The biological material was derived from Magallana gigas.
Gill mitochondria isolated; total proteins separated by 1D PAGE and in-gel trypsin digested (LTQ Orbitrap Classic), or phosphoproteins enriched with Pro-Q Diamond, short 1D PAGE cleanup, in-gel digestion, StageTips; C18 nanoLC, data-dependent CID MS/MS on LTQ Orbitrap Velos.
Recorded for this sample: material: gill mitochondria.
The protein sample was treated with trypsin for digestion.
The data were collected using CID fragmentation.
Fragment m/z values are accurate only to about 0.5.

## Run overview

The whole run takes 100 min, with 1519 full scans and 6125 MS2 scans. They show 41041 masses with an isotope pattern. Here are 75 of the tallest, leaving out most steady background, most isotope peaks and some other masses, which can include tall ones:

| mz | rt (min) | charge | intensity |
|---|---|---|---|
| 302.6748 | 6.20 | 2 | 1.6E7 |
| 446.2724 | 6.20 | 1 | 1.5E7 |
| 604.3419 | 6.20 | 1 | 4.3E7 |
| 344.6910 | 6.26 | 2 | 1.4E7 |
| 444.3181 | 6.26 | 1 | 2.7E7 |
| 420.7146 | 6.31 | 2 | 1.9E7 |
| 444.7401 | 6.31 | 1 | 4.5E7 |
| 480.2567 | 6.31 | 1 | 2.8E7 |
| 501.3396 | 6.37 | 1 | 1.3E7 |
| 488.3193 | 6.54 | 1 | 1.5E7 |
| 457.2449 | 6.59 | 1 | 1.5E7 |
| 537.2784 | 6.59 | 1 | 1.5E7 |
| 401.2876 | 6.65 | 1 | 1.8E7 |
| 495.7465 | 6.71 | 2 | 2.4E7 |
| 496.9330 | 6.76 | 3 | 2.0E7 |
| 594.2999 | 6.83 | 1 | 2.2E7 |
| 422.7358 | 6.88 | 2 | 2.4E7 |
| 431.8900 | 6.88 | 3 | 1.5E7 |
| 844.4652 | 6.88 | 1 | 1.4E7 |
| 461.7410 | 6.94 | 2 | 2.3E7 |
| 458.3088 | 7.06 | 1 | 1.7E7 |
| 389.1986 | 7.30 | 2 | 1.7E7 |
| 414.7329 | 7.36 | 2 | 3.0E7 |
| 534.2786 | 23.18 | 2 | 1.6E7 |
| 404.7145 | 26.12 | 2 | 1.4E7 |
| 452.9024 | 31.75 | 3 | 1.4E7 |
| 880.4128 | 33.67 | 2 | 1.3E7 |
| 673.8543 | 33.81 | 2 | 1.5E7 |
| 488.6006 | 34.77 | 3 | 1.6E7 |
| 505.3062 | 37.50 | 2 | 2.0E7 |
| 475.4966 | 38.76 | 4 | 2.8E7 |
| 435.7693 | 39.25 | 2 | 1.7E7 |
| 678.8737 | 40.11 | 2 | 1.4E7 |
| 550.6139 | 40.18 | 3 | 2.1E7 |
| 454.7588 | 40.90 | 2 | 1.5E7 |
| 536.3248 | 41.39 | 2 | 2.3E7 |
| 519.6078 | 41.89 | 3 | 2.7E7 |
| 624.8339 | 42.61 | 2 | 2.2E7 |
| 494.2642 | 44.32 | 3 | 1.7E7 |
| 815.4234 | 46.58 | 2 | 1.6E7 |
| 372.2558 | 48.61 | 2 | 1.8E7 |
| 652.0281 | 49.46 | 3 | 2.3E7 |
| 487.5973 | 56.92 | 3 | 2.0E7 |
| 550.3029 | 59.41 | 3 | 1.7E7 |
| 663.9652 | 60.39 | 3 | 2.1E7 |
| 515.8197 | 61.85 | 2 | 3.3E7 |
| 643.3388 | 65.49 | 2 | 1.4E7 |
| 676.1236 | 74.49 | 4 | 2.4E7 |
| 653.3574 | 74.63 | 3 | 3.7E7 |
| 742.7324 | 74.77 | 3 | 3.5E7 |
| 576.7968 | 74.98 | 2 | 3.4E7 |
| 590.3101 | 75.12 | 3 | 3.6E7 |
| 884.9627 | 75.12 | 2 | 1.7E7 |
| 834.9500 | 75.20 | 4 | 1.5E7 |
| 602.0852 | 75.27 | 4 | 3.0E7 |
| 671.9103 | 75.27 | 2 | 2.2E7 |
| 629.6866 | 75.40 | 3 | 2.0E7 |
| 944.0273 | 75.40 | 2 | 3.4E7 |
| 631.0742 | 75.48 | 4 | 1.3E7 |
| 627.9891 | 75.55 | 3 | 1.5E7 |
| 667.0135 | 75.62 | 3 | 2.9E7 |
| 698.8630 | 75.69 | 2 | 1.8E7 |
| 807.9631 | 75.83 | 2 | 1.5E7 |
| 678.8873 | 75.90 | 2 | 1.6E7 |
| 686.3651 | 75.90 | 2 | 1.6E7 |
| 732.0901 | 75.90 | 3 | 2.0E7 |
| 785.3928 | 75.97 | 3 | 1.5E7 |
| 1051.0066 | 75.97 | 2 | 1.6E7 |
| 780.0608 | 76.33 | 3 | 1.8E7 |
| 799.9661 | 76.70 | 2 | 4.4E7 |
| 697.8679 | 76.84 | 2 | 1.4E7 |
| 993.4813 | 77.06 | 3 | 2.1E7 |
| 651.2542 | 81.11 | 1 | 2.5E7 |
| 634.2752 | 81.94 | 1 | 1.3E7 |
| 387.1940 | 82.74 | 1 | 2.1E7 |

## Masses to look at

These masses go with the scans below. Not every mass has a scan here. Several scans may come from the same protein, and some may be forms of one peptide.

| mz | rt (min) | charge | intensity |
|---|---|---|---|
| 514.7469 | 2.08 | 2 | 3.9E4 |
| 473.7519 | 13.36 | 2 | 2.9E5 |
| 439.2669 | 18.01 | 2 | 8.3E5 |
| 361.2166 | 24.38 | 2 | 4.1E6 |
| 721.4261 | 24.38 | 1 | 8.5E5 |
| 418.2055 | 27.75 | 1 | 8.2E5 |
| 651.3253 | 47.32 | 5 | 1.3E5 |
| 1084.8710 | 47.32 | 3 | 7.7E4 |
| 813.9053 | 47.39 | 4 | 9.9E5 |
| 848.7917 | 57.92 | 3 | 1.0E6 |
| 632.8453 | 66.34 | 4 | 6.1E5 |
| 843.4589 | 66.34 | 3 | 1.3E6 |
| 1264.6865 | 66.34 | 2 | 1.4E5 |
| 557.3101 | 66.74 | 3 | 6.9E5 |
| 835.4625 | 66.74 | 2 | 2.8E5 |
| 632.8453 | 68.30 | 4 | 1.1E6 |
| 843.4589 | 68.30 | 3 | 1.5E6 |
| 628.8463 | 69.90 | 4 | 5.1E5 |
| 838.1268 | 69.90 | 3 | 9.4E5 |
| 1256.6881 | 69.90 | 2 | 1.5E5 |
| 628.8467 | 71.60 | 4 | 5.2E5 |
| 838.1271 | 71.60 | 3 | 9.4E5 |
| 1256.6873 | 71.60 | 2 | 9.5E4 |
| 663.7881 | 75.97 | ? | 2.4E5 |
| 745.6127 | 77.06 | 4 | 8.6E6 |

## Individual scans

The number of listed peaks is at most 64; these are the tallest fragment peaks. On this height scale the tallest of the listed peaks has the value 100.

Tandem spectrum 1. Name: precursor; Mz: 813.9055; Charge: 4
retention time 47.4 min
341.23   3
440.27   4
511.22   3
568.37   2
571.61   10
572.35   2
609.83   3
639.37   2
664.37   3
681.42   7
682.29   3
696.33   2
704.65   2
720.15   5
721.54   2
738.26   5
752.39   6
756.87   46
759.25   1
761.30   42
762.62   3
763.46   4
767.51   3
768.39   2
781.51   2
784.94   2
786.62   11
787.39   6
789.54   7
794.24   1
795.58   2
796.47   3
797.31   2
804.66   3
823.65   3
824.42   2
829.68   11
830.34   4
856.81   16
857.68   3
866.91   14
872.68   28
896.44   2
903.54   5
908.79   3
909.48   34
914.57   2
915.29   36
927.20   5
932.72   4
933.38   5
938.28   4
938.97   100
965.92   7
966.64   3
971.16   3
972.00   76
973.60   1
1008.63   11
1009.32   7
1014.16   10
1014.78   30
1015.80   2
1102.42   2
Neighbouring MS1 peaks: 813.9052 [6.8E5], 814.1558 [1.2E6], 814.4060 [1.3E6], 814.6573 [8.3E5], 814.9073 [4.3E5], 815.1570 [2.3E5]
Ion assignments:
mz,ion
856.81,y15 2+
571.61,y15 3+
786.62,y21 3+
829.68,y22 3+
1014.16,y27 3+
341.23,b3
440.27,b4
511.22,b5
639.37,b6
767.51,b7
761.30,b20 3+
1008.63,y27-NH3 3+ or y27-H2O 3+
768.39,b7 isotope
Possible peptides: {"VLQVAQQEAENSEDPKYVDHVNQAASNLR": "99%"}

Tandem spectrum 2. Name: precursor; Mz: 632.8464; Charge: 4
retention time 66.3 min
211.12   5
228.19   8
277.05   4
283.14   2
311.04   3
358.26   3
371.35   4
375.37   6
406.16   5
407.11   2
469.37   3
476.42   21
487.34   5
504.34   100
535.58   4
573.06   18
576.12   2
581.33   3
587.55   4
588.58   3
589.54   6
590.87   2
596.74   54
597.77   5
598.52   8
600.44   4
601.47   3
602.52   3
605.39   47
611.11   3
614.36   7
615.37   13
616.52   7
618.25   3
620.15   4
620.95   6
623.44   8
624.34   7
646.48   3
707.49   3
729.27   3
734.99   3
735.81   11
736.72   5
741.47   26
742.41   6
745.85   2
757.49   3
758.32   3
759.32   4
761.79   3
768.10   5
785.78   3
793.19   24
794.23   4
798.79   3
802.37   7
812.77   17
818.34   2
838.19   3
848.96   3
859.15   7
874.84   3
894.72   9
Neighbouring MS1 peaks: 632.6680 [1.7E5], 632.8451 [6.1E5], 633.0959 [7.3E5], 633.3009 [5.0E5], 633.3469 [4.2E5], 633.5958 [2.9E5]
Ion assignments:
mz,ion
741.47,y7
812.77,y8
358.26,b3
894.72,b16 2+
742.41,y7 isotope
Possible peptides: {"LM[Oxidation]PVKQEVDM[Oxidation]SSLILAPMPGVLK": "90%"}

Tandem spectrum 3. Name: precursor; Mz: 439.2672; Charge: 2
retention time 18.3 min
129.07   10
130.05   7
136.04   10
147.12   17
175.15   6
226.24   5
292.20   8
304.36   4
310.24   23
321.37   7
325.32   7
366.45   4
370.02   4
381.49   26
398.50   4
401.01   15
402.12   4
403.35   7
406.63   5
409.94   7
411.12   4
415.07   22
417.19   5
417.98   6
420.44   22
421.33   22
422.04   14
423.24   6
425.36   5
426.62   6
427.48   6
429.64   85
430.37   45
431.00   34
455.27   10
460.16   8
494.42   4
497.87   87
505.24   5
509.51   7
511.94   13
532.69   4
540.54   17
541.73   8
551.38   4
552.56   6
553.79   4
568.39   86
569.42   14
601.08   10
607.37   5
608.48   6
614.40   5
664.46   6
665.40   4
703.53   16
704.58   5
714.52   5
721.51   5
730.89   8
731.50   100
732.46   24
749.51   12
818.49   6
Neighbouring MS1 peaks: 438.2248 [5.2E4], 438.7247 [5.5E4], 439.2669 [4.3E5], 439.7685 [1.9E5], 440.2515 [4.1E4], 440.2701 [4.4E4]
Ion assignments:
mz,ion
147.12,y1
423.24,y3
608.48,y6
721.51,y7
455.27,b5
568.39,b6
731.50,b7
292.20,y2-H2O
714.52,b7-NH3
129.07,a1 or y1-H2O
310.24,y2 or b3-NH3
430.37,prec-H2O 2+
136.04,Imm-Y
569.42,b6 isotope
732.46,b7 isotope
Possible peptides: {"RIGAGLYK": "95%"}

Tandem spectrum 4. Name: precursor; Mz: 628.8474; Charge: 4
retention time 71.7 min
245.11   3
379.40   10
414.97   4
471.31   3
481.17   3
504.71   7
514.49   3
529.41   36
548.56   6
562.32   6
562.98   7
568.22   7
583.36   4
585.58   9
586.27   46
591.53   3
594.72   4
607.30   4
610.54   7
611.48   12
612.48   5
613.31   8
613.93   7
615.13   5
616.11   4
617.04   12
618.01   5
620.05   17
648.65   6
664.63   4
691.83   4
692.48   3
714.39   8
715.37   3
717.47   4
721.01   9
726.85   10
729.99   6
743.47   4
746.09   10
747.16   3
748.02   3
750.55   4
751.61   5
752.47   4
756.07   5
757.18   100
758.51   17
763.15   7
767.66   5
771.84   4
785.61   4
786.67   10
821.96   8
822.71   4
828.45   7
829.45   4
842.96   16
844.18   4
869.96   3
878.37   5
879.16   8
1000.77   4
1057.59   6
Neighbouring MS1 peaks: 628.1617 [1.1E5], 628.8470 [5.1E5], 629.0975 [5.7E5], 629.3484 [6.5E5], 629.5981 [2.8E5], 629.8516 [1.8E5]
Ion assignments:
mz,ion
379.40,y7 2+
828.45,y8
245.11,b2
586.27,b10 2+
729.99,b13 2+
786.67,b14 2+
842.96,b15 2+
721.01,b13-H2O 2+
757.18,y7 or y21 3+
829.45,y8 isotope
Possible peptides: {"LMPVKQEVDMSSLILAPM[Oxidation]PGVLK": "85%"}

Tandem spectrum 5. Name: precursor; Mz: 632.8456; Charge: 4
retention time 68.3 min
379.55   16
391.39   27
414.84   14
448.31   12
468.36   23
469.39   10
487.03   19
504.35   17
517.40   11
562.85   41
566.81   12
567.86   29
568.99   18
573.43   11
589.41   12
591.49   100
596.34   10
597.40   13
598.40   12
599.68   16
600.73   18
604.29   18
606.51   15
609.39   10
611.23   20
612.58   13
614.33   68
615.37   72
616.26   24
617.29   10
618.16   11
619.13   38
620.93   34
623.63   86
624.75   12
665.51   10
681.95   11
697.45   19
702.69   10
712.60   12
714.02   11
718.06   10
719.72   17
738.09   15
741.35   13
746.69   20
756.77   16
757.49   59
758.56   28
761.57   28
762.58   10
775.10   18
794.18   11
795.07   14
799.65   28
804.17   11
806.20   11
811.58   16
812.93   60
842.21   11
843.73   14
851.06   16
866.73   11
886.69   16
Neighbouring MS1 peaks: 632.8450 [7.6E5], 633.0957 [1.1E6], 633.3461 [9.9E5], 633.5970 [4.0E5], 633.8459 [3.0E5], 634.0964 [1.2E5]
Ion assignments:
mz,ion
757.49,y7
697.45,b6
738.09,b13 2+
851.06,b15 2+
886.69,b16 2+
758.56,y7 isotope
Possible peptides: {"LMPVKQEVDM[Oxidation]SSLILAPM[Oxidation]PGVLK": "75%", "LM[Oxidation]PVKQEVDMSSLILAPM[Oxidation]PGVLK": "15%"}
The fragments leave the site open.

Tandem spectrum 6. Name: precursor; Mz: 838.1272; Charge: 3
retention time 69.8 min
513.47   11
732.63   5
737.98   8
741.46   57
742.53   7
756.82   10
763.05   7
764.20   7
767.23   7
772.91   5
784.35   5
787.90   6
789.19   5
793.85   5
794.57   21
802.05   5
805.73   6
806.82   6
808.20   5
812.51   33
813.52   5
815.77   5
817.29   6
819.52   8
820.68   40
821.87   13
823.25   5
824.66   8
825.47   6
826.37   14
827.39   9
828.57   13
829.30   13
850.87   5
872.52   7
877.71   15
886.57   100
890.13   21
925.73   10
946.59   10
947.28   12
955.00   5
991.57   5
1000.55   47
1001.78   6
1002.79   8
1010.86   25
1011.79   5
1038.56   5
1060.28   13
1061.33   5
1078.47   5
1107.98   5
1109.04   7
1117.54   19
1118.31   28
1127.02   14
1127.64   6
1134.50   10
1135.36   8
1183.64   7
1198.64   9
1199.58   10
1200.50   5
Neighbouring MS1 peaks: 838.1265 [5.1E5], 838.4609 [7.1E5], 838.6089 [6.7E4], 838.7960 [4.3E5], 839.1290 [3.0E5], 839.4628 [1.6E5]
Against scan 2, this peptide measures about 16.00 Da lighter. Shared peaks include scan 2's y7 and y8. Shifted by that mass, divided by the ion's charge: scan 2's b16 2+ to 886.57.
Ion assignments:
mz,ion
513.47,y5
741.46,y7
812.51,y8
1038.56,y10
1134.50,y21 2+
826.37,b7
737.98,b13 2+
886.57,b16 2+
1000.55,b18 2+
1127.02,b21 2+
877.71,b16-H2O 2+
1118.31,b21-H2O 2+
925.73,y9 or b8
742.53,y7 isotope
813.52,y8 isotope
827.39,b7 isotope
Possible peptides: {"LMPVKQEVDM[Oxidation]SSLILAPMPGVLK": "90%", "LM[Oxidation]PVKQEVDMSSLILAPMPGVLK": "10%"}
The fragments leave the site open.

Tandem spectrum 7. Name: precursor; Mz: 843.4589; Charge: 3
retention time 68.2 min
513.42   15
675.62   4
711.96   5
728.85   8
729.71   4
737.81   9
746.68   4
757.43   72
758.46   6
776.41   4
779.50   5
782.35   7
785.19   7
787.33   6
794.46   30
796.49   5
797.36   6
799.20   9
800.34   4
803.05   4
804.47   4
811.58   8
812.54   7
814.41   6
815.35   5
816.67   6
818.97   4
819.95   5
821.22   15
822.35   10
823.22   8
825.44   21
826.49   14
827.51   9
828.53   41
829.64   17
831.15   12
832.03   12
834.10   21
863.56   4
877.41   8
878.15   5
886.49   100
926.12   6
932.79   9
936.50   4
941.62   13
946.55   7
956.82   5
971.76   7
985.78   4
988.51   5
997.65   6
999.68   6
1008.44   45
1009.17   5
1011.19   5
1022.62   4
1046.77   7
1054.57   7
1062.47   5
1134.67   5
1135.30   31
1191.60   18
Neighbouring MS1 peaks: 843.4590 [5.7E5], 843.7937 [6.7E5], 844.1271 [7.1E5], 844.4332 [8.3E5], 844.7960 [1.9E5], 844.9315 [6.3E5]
Relative to scan 4, this peptide measures about 15.99 Da heavier. Recurring here: that scan's y8. Moved by the same mass, divided by the ion's charge: scan 4's b13 2+ to 737.81, b14 2+ to 794.46.
Ion assignments:
mz,ion
513.42,y5
757.43,y7
828.53,y8
941.62,y9
737.81,b13 2+
794.46,b14 2+
886.49,b16 2+
1008.44,b18 2+
1135.30,b21 2+
1191.60,b22 2+
1022.62,b9-H2O
728.85,b13-H2O 2+
758.46,y7 isotope
829.64,y8 isotope
Possible peptides: {"LMPVKQEVDM[Oxidation]SSLILAPM[Oxidation]PGVLK": "80%", "LM[Oxidation]PVKQEVDMSSLILAPM[Oxidation]PGVLK": "10%"}
The fragments leave the site open.

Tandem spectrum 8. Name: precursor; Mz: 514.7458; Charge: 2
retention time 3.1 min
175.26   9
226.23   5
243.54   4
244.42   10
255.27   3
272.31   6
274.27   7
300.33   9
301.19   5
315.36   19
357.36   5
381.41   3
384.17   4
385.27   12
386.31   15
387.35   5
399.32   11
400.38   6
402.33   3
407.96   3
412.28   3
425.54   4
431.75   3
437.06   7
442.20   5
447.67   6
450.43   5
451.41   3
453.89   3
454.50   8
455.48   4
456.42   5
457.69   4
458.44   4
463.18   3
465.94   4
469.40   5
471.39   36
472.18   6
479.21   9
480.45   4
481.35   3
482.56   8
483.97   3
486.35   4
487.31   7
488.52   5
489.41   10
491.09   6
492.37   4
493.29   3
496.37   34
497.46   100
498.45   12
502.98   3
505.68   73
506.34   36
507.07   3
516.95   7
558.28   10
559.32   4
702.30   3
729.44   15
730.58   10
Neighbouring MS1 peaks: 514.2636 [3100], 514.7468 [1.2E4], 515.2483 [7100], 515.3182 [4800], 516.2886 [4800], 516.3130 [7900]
Ion assignments:
mz,ion
175.26,y1
729.44,y7
300.33,b3
272.31,a3
471.39,y4 or b5
558.28,b6 or y5
505.68,prec-H2O 2+
Possible peptides: {"NGQGNSPQAR": "25%"}

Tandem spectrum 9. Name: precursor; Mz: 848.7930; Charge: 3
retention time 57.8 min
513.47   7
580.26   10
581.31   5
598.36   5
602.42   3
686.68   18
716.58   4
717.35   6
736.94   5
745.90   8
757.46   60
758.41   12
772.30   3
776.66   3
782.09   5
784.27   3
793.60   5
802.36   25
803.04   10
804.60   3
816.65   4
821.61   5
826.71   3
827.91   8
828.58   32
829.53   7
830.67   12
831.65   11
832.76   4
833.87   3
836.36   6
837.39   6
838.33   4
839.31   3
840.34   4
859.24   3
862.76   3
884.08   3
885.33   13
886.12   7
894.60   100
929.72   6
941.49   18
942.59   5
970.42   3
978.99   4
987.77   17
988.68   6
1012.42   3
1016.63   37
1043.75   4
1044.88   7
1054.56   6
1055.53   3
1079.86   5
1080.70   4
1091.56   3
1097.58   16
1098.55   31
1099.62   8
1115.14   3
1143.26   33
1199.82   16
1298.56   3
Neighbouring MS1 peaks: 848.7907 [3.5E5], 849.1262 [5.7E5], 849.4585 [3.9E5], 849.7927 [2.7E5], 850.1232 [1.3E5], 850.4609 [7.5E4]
Ion assignments:
mz,ion
513.47,y5
757.46,y7
828.58,y8
941.49,y9
745.90,b13 2+
802.36,b14 2+
859.24,b15 2+
894.60,b16 2+
1016.63,b18 2+
1143.26,b21 2+
1199.82,b22 2+
758.41,y7 isotope
829.53,y8 isotope
942.59,y9 isotope
Possible peptides: {"LM[Dioxidation]PVKQEVDMSSLILAPM[Oxidation]PGVLK": "40%", "LMPVKQEVDM[Dioxidation]SSLILAPM[Oxidation]PGVLK": "35%"}
The fragments leave the site open.

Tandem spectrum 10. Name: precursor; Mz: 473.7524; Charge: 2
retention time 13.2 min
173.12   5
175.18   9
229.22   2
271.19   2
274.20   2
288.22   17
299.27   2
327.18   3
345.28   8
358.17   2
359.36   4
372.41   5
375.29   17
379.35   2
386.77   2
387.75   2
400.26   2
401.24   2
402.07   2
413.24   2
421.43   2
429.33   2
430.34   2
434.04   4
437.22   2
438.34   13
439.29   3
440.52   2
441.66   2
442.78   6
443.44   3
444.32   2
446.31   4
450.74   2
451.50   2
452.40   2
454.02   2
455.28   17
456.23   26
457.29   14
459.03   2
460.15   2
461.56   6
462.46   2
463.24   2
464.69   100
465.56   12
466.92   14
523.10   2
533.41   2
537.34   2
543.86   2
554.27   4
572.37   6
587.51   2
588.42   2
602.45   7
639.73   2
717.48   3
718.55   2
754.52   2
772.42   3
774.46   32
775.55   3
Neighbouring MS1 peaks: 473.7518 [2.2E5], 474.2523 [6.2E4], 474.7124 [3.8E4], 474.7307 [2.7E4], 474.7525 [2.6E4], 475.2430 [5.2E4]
Ion assignments:
mz,ion
175.18,y1
288.22,y2
375.29,y3
602.45,y5
717.48,y6
359.36,y6 2+
774.46,y7
387.75,y7 2+
438.34,y8 2+
173.12,b2
345.28,b4
572.37,b6
772.42,b8
271.19,y2-NH3
327.18,b4-H2O
455.28,b5-H2O
456.23,b5-NH3
554.27,b6-H2O
464.69,prec-H2O 2+
718.55,y6 isotope
775.55,y7 isotope
Possible peptides: {"ATGDQVSIR": "99%"}

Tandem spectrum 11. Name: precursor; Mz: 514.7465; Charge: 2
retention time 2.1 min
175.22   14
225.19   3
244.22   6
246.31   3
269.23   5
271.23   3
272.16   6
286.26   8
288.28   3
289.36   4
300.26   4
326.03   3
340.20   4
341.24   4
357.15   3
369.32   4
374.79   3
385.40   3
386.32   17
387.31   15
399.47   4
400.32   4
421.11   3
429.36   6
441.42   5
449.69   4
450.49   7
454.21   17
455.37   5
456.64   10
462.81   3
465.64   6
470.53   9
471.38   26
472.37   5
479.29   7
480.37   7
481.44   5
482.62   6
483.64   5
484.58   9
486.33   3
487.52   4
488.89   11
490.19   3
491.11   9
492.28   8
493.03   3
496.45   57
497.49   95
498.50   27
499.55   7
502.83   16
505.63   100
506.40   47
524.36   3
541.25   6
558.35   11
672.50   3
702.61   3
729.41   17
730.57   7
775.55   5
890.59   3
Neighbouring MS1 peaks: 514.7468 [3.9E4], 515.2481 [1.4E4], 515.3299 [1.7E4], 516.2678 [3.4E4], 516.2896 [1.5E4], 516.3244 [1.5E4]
Ion assignments:
mz,ion
175.22,y1
246.31,y2
471.38,y4
672.50,y6
729.41,y7
429.36,y8 2+
300.26,b3
357.15,b4
340.20,b4-NH3
541.25,b6-NH3
272.16,a3
558.35,y5 or b6
505.63,prec-H2O 2+
472.37,y4 isotope
730.57,y7 isotope
Possible peptides: {"NGQGNSPQAR": "70%"}

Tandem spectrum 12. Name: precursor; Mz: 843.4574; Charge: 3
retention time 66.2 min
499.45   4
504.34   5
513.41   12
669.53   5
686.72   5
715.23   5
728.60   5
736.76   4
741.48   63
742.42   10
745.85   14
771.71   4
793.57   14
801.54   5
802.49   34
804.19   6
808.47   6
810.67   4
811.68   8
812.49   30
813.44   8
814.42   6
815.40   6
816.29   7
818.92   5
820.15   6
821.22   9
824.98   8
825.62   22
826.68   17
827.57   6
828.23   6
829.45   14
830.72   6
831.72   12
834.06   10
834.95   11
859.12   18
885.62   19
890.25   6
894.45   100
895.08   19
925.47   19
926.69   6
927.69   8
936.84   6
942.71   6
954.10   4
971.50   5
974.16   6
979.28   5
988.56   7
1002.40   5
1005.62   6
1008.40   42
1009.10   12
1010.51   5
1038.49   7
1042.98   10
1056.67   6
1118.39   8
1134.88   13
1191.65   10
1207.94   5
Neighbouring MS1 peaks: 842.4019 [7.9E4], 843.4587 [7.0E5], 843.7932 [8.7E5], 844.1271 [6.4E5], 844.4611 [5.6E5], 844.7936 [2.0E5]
The same neutral mass as scan 2, in a different charge state and at about the same time. The peaks in common include scan 2's b16 2+, y7 and y8.
Ion assignments:
mz,ion
513.41,y5
741.48,y7
812.49,y8
925.47,y9
1134.88,y21 2+
1056.67,b9
745.85,b13 2+
802.49,b14 2+
859.12,b15 2+
894.45,b16 2+
1008.40,b18 2+
1191.65,b22 2+
834.95,y16-H2O 2+
793.57,b14-H2O 2+
885.62,b16-H2O 2+
742.42,y7 isotope
813.44,y8 isotope
Possible peptides: {"LM[Oxidation]PVKQEVDM[Oxidation]SSLILAPMPGVLK": "90%"}

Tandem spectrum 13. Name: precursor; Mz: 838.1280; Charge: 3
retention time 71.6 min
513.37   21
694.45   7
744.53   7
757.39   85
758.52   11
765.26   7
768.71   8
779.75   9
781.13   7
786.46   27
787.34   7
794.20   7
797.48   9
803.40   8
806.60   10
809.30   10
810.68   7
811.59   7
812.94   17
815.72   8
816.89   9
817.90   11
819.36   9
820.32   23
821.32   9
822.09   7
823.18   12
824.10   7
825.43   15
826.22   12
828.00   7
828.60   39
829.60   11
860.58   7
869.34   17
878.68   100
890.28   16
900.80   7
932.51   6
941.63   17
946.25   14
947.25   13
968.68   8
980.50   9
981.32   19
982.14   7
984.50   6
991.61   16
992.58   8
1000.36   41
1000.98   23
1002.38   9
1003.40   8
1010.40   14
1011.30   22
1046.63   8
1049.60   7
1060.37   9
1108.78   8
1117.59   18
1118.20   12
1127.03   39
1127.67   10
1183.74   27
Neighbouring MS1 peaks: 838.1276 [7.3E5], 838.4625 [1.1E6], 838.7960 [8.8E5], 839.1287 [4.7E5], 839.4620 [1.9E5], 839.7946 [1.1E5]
The same precursor as scan 6, but 2 min later. A modification may sit on another residue here, which would move the fragments between the two sites. Shared peaks include that scan's b18 2+, b21 2+ and y5.
Ion assignments:
mz,ion
513.37,y5
757.39,y7
828.60,y8
941.63,y9
786.46,b14 2+
878.68,b16 2+
1000.36,b18 2+
1127.03,b21 2+
1183.74,b22 2+
758.52,y7 isotope
829.60,y8 isotope
Possible peptides: {"LMPVKQEVDMSSLILAPM[Oxidation]PGVLK": "90%"}

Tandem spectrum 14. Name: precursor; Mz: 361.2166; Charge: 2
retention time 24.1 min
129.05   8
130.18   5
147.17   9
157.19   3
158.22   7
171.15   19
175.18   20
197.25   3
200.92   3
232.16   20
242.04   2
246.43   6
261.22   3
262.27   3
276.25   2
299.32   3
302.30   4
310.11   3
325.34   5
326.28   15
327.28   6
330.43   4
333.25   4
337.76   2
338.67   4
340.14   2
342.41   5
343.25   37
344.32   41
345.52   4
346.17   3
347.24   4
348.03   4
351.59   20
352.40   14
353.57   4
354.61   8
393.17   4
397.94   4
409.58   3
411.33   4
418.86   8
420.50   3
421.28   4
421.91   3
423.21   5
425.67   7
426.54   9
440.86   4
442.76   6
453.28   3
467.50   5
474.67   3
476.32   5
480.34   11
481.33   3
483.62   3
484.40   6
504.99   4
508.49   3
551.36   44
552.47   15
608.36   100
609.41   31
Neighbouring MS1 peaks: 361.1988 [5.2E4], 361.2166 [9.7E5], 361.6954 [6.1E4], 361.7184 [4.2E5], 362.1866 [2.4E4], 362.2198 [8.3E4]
Compared with scan 3, this peptide measures about 156.10 Da lighter. Recurring here: scan 3's y1, y3 and y6.
Ion assignments:
mz,ion
147.17,y1
310.11,y2
423.21,y3
480.34,y4
551.36,y5
608.36,y6
171.15,b2
481.33,y4 isotope
552.47,y5 isotope
609.41,y6 isotope
Possible peptides: {"IGAGLYK": "98%"}

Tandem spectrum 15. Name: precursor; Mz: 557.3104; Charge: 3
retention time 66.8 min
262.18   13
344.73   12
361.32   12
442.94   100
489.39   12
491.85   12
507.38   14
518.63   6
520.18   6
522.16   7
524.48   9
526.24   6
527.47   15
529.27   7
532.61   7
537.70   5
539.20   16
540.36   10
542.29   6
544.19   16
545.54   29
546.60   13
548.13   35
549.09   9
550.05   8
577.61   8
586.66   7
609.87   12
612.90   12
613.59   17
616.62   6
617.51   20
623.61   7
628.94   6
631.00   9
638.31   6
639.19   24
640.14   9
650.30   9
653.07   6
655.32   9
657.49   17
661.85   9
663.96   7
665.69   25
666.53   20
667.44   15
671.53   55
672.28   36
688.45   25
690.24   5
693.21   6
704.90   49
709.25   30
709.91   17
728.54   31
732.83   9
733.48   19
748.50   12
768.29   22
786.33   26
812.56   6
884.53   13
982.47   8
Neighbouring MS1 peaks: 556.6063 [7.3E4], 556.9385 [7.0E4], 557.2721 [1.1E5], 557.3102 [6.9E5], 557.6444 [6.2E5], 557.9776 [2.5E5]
Ion assignments:
mz,ion
262.18,y2
361.32,y3
489.39,y4
617.51,y5
688.45,y6
344.73,y6 2+
884.53,y8
442.94,y8 2+
507.38,y9 2+
663.96,y12 2+
728.54,y13 2+
544.19,b5
657.49,b6
786.33,b7
982.47,b9
491.85,b9 2+
527.47,b10 2+
704.90,b13 2+
748.50,b14 2+
526.24,b5-H2O
Possible peptides: {"TIESILEPVAQQVSR": "99%"}

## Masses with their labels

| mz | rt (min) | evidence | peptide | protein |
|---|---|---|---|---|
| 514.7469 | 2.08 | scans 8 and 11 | NGQGNSPQAR (uncertain) | Vinculin (K1P339), if the peptide is right |
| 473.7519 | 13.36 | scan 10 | ATGDQVSIR | NADPH--cytochrome P450 reductase (K1QHU4) |
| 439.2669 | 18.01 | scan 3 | RIGAGLYK | Propionyl-CoA carboxylase alpha chain, mitochondrial (A0A8W8IXM5) |
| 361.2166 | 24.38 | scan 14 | IGAGLYK | Propionyl-CoA carboxylase alpha chain, mitochondrial (A0A8W8IXM5) |
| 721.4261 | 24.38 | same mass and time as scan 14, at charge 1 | IGAGLYK | Propionyl-CoA carboxylase alpha chain, mitochondrial (A0A8W8IXM5) |
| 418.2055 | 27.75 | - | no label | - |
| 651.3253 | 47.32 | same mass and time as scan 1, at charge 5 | VLQVAQQEAENSEDPKYVDHVNQAASNLR | Vinculin (K1P339) |
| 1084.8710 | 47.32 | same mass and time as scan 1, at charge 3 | VLQVAQQEAENSEDPKYVDHVNQAASNLR | Vinculin (K1P339) |
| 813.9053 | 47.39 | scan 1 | VLQVAQQEAENSEDPKYVDHVNQAASNLR | Vinculin (K1P339) |
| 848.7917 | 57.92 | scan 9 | LM[Dioxidation]PVKQEVDMSSLILAPM[Oxidation]PGVLK (only a guess) | Propionyl-CoA carboxylase alpha chain, mitochondrial (A0A8W8IXM5), if the peptide is right |
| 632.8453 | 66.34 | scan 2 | LM[Oxidation]PVKQEVDM[Oxidation]SSLILAPMPGVLK | Propionyl-CoA carboxylase alpha chain, mitochondrial (A0A8W8IXM5) |
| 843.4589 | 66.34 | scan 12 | LM[Oxidation]PVKQEVDM[Oxidation]SSLILAPMPGVLK | Propionyl-CoA carboxylase alpha chain, mitochondrial (A0A8W8IXM5) |
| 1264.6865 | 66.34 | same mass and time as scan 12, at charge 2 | LM[Oxidation]PVKQEVDM[Oxidation]SSLILAPMPGVLK | Propionyl-CoA carboxylase alpha chain, mitochondrial (A0A8W8IXM5) |
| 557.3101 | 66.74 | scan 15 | TIESILEPVAQQVSR | Vinculin (K1P339) |
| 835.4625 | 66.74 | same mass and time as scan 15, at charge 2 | TIESILEPVAQQVSR | Vinculin (K1P339) |
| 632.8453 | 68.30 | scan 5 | LMPVKQEVDM[Oxidation]SSLILAPM[Oxidation]PGVLK (site uncertain) | Propionyl-CoA carboxylase alpha chain, mitochondrial (A0A8W8IXM5) |
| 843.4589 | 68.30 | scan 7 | LMPVKQEVDM[Oxidation]SSLILAPM[Oxidation]PGVLK (site uncertain) | Propionyl-CoA carboxylase alpha chain, mitochondrial (A0A8W8IXM5) |
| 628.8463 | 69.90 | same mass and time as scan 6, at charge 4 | LMPVKQEVDM[Oxidation]SSLILAPMPGVLK (site uncertain) | Propionyl-CoA carboxylase alpha chain, mitochondrial (A0A8W8IXM5) |
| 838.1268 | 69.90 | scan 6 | LMPVKQEVDM[Oxidation]SSLILAPMPGVLK (site uncertain) | Propionyl-CoA carboxylase alpha chain, mitochondrial (A0A8W8IXM5) |
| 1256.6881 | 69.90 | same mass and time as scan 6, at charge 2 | LMPVKQEVDM[Oxidation]SSLILAPMPGVLK (site uncertain) | Propionyl-CoA carboxylase alpha chain, mitochondrial (A0A8W8IXM5) |
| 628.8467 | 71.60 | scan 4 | LMPVKQEVDMSSLILAPM[Oxidation]PGVLK | Propionyl-CoA carboxylase alpha chain, mitochondrial (A0A8W8IXM5) |
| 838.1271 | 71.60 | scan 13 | LMPVKQEVDMSSLILAPM[Oxidation]PGVLK | Propionyl-CoA carboxylase alpha chain, mitochondrial (A0A8W8IXM5) |
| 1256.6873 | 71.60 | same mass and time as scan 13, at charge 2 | LMPVKQEVDMSSLILAPM[Oxidation]PGVLK | Propionyl-CoA carboxylase alpha chain, mitochondrial (A0A8W8IXM5) |
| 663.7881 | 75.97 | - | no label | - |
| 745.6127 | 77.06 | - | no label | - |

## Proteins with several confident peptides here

- Scans 1 and 15: 2 peptides of Vinculin (CGI_10014632, K1P339, Magallana gigas). These scans cover residues 8-22 and 683-711 of its 1133 residues. Scans 8 and 11 may belong here too.
- Scans 2, 3, 4, 5, 6, 7, 12, 13 and 14: 3 peptides of Propionyl-CoA carboxylase alpha chain, mitochondrial (A0A8W8IXM5, Magallana gigas). These scans cover residues 612-619 and 642-664 of its 721 residues. Scan 9 may belong here too.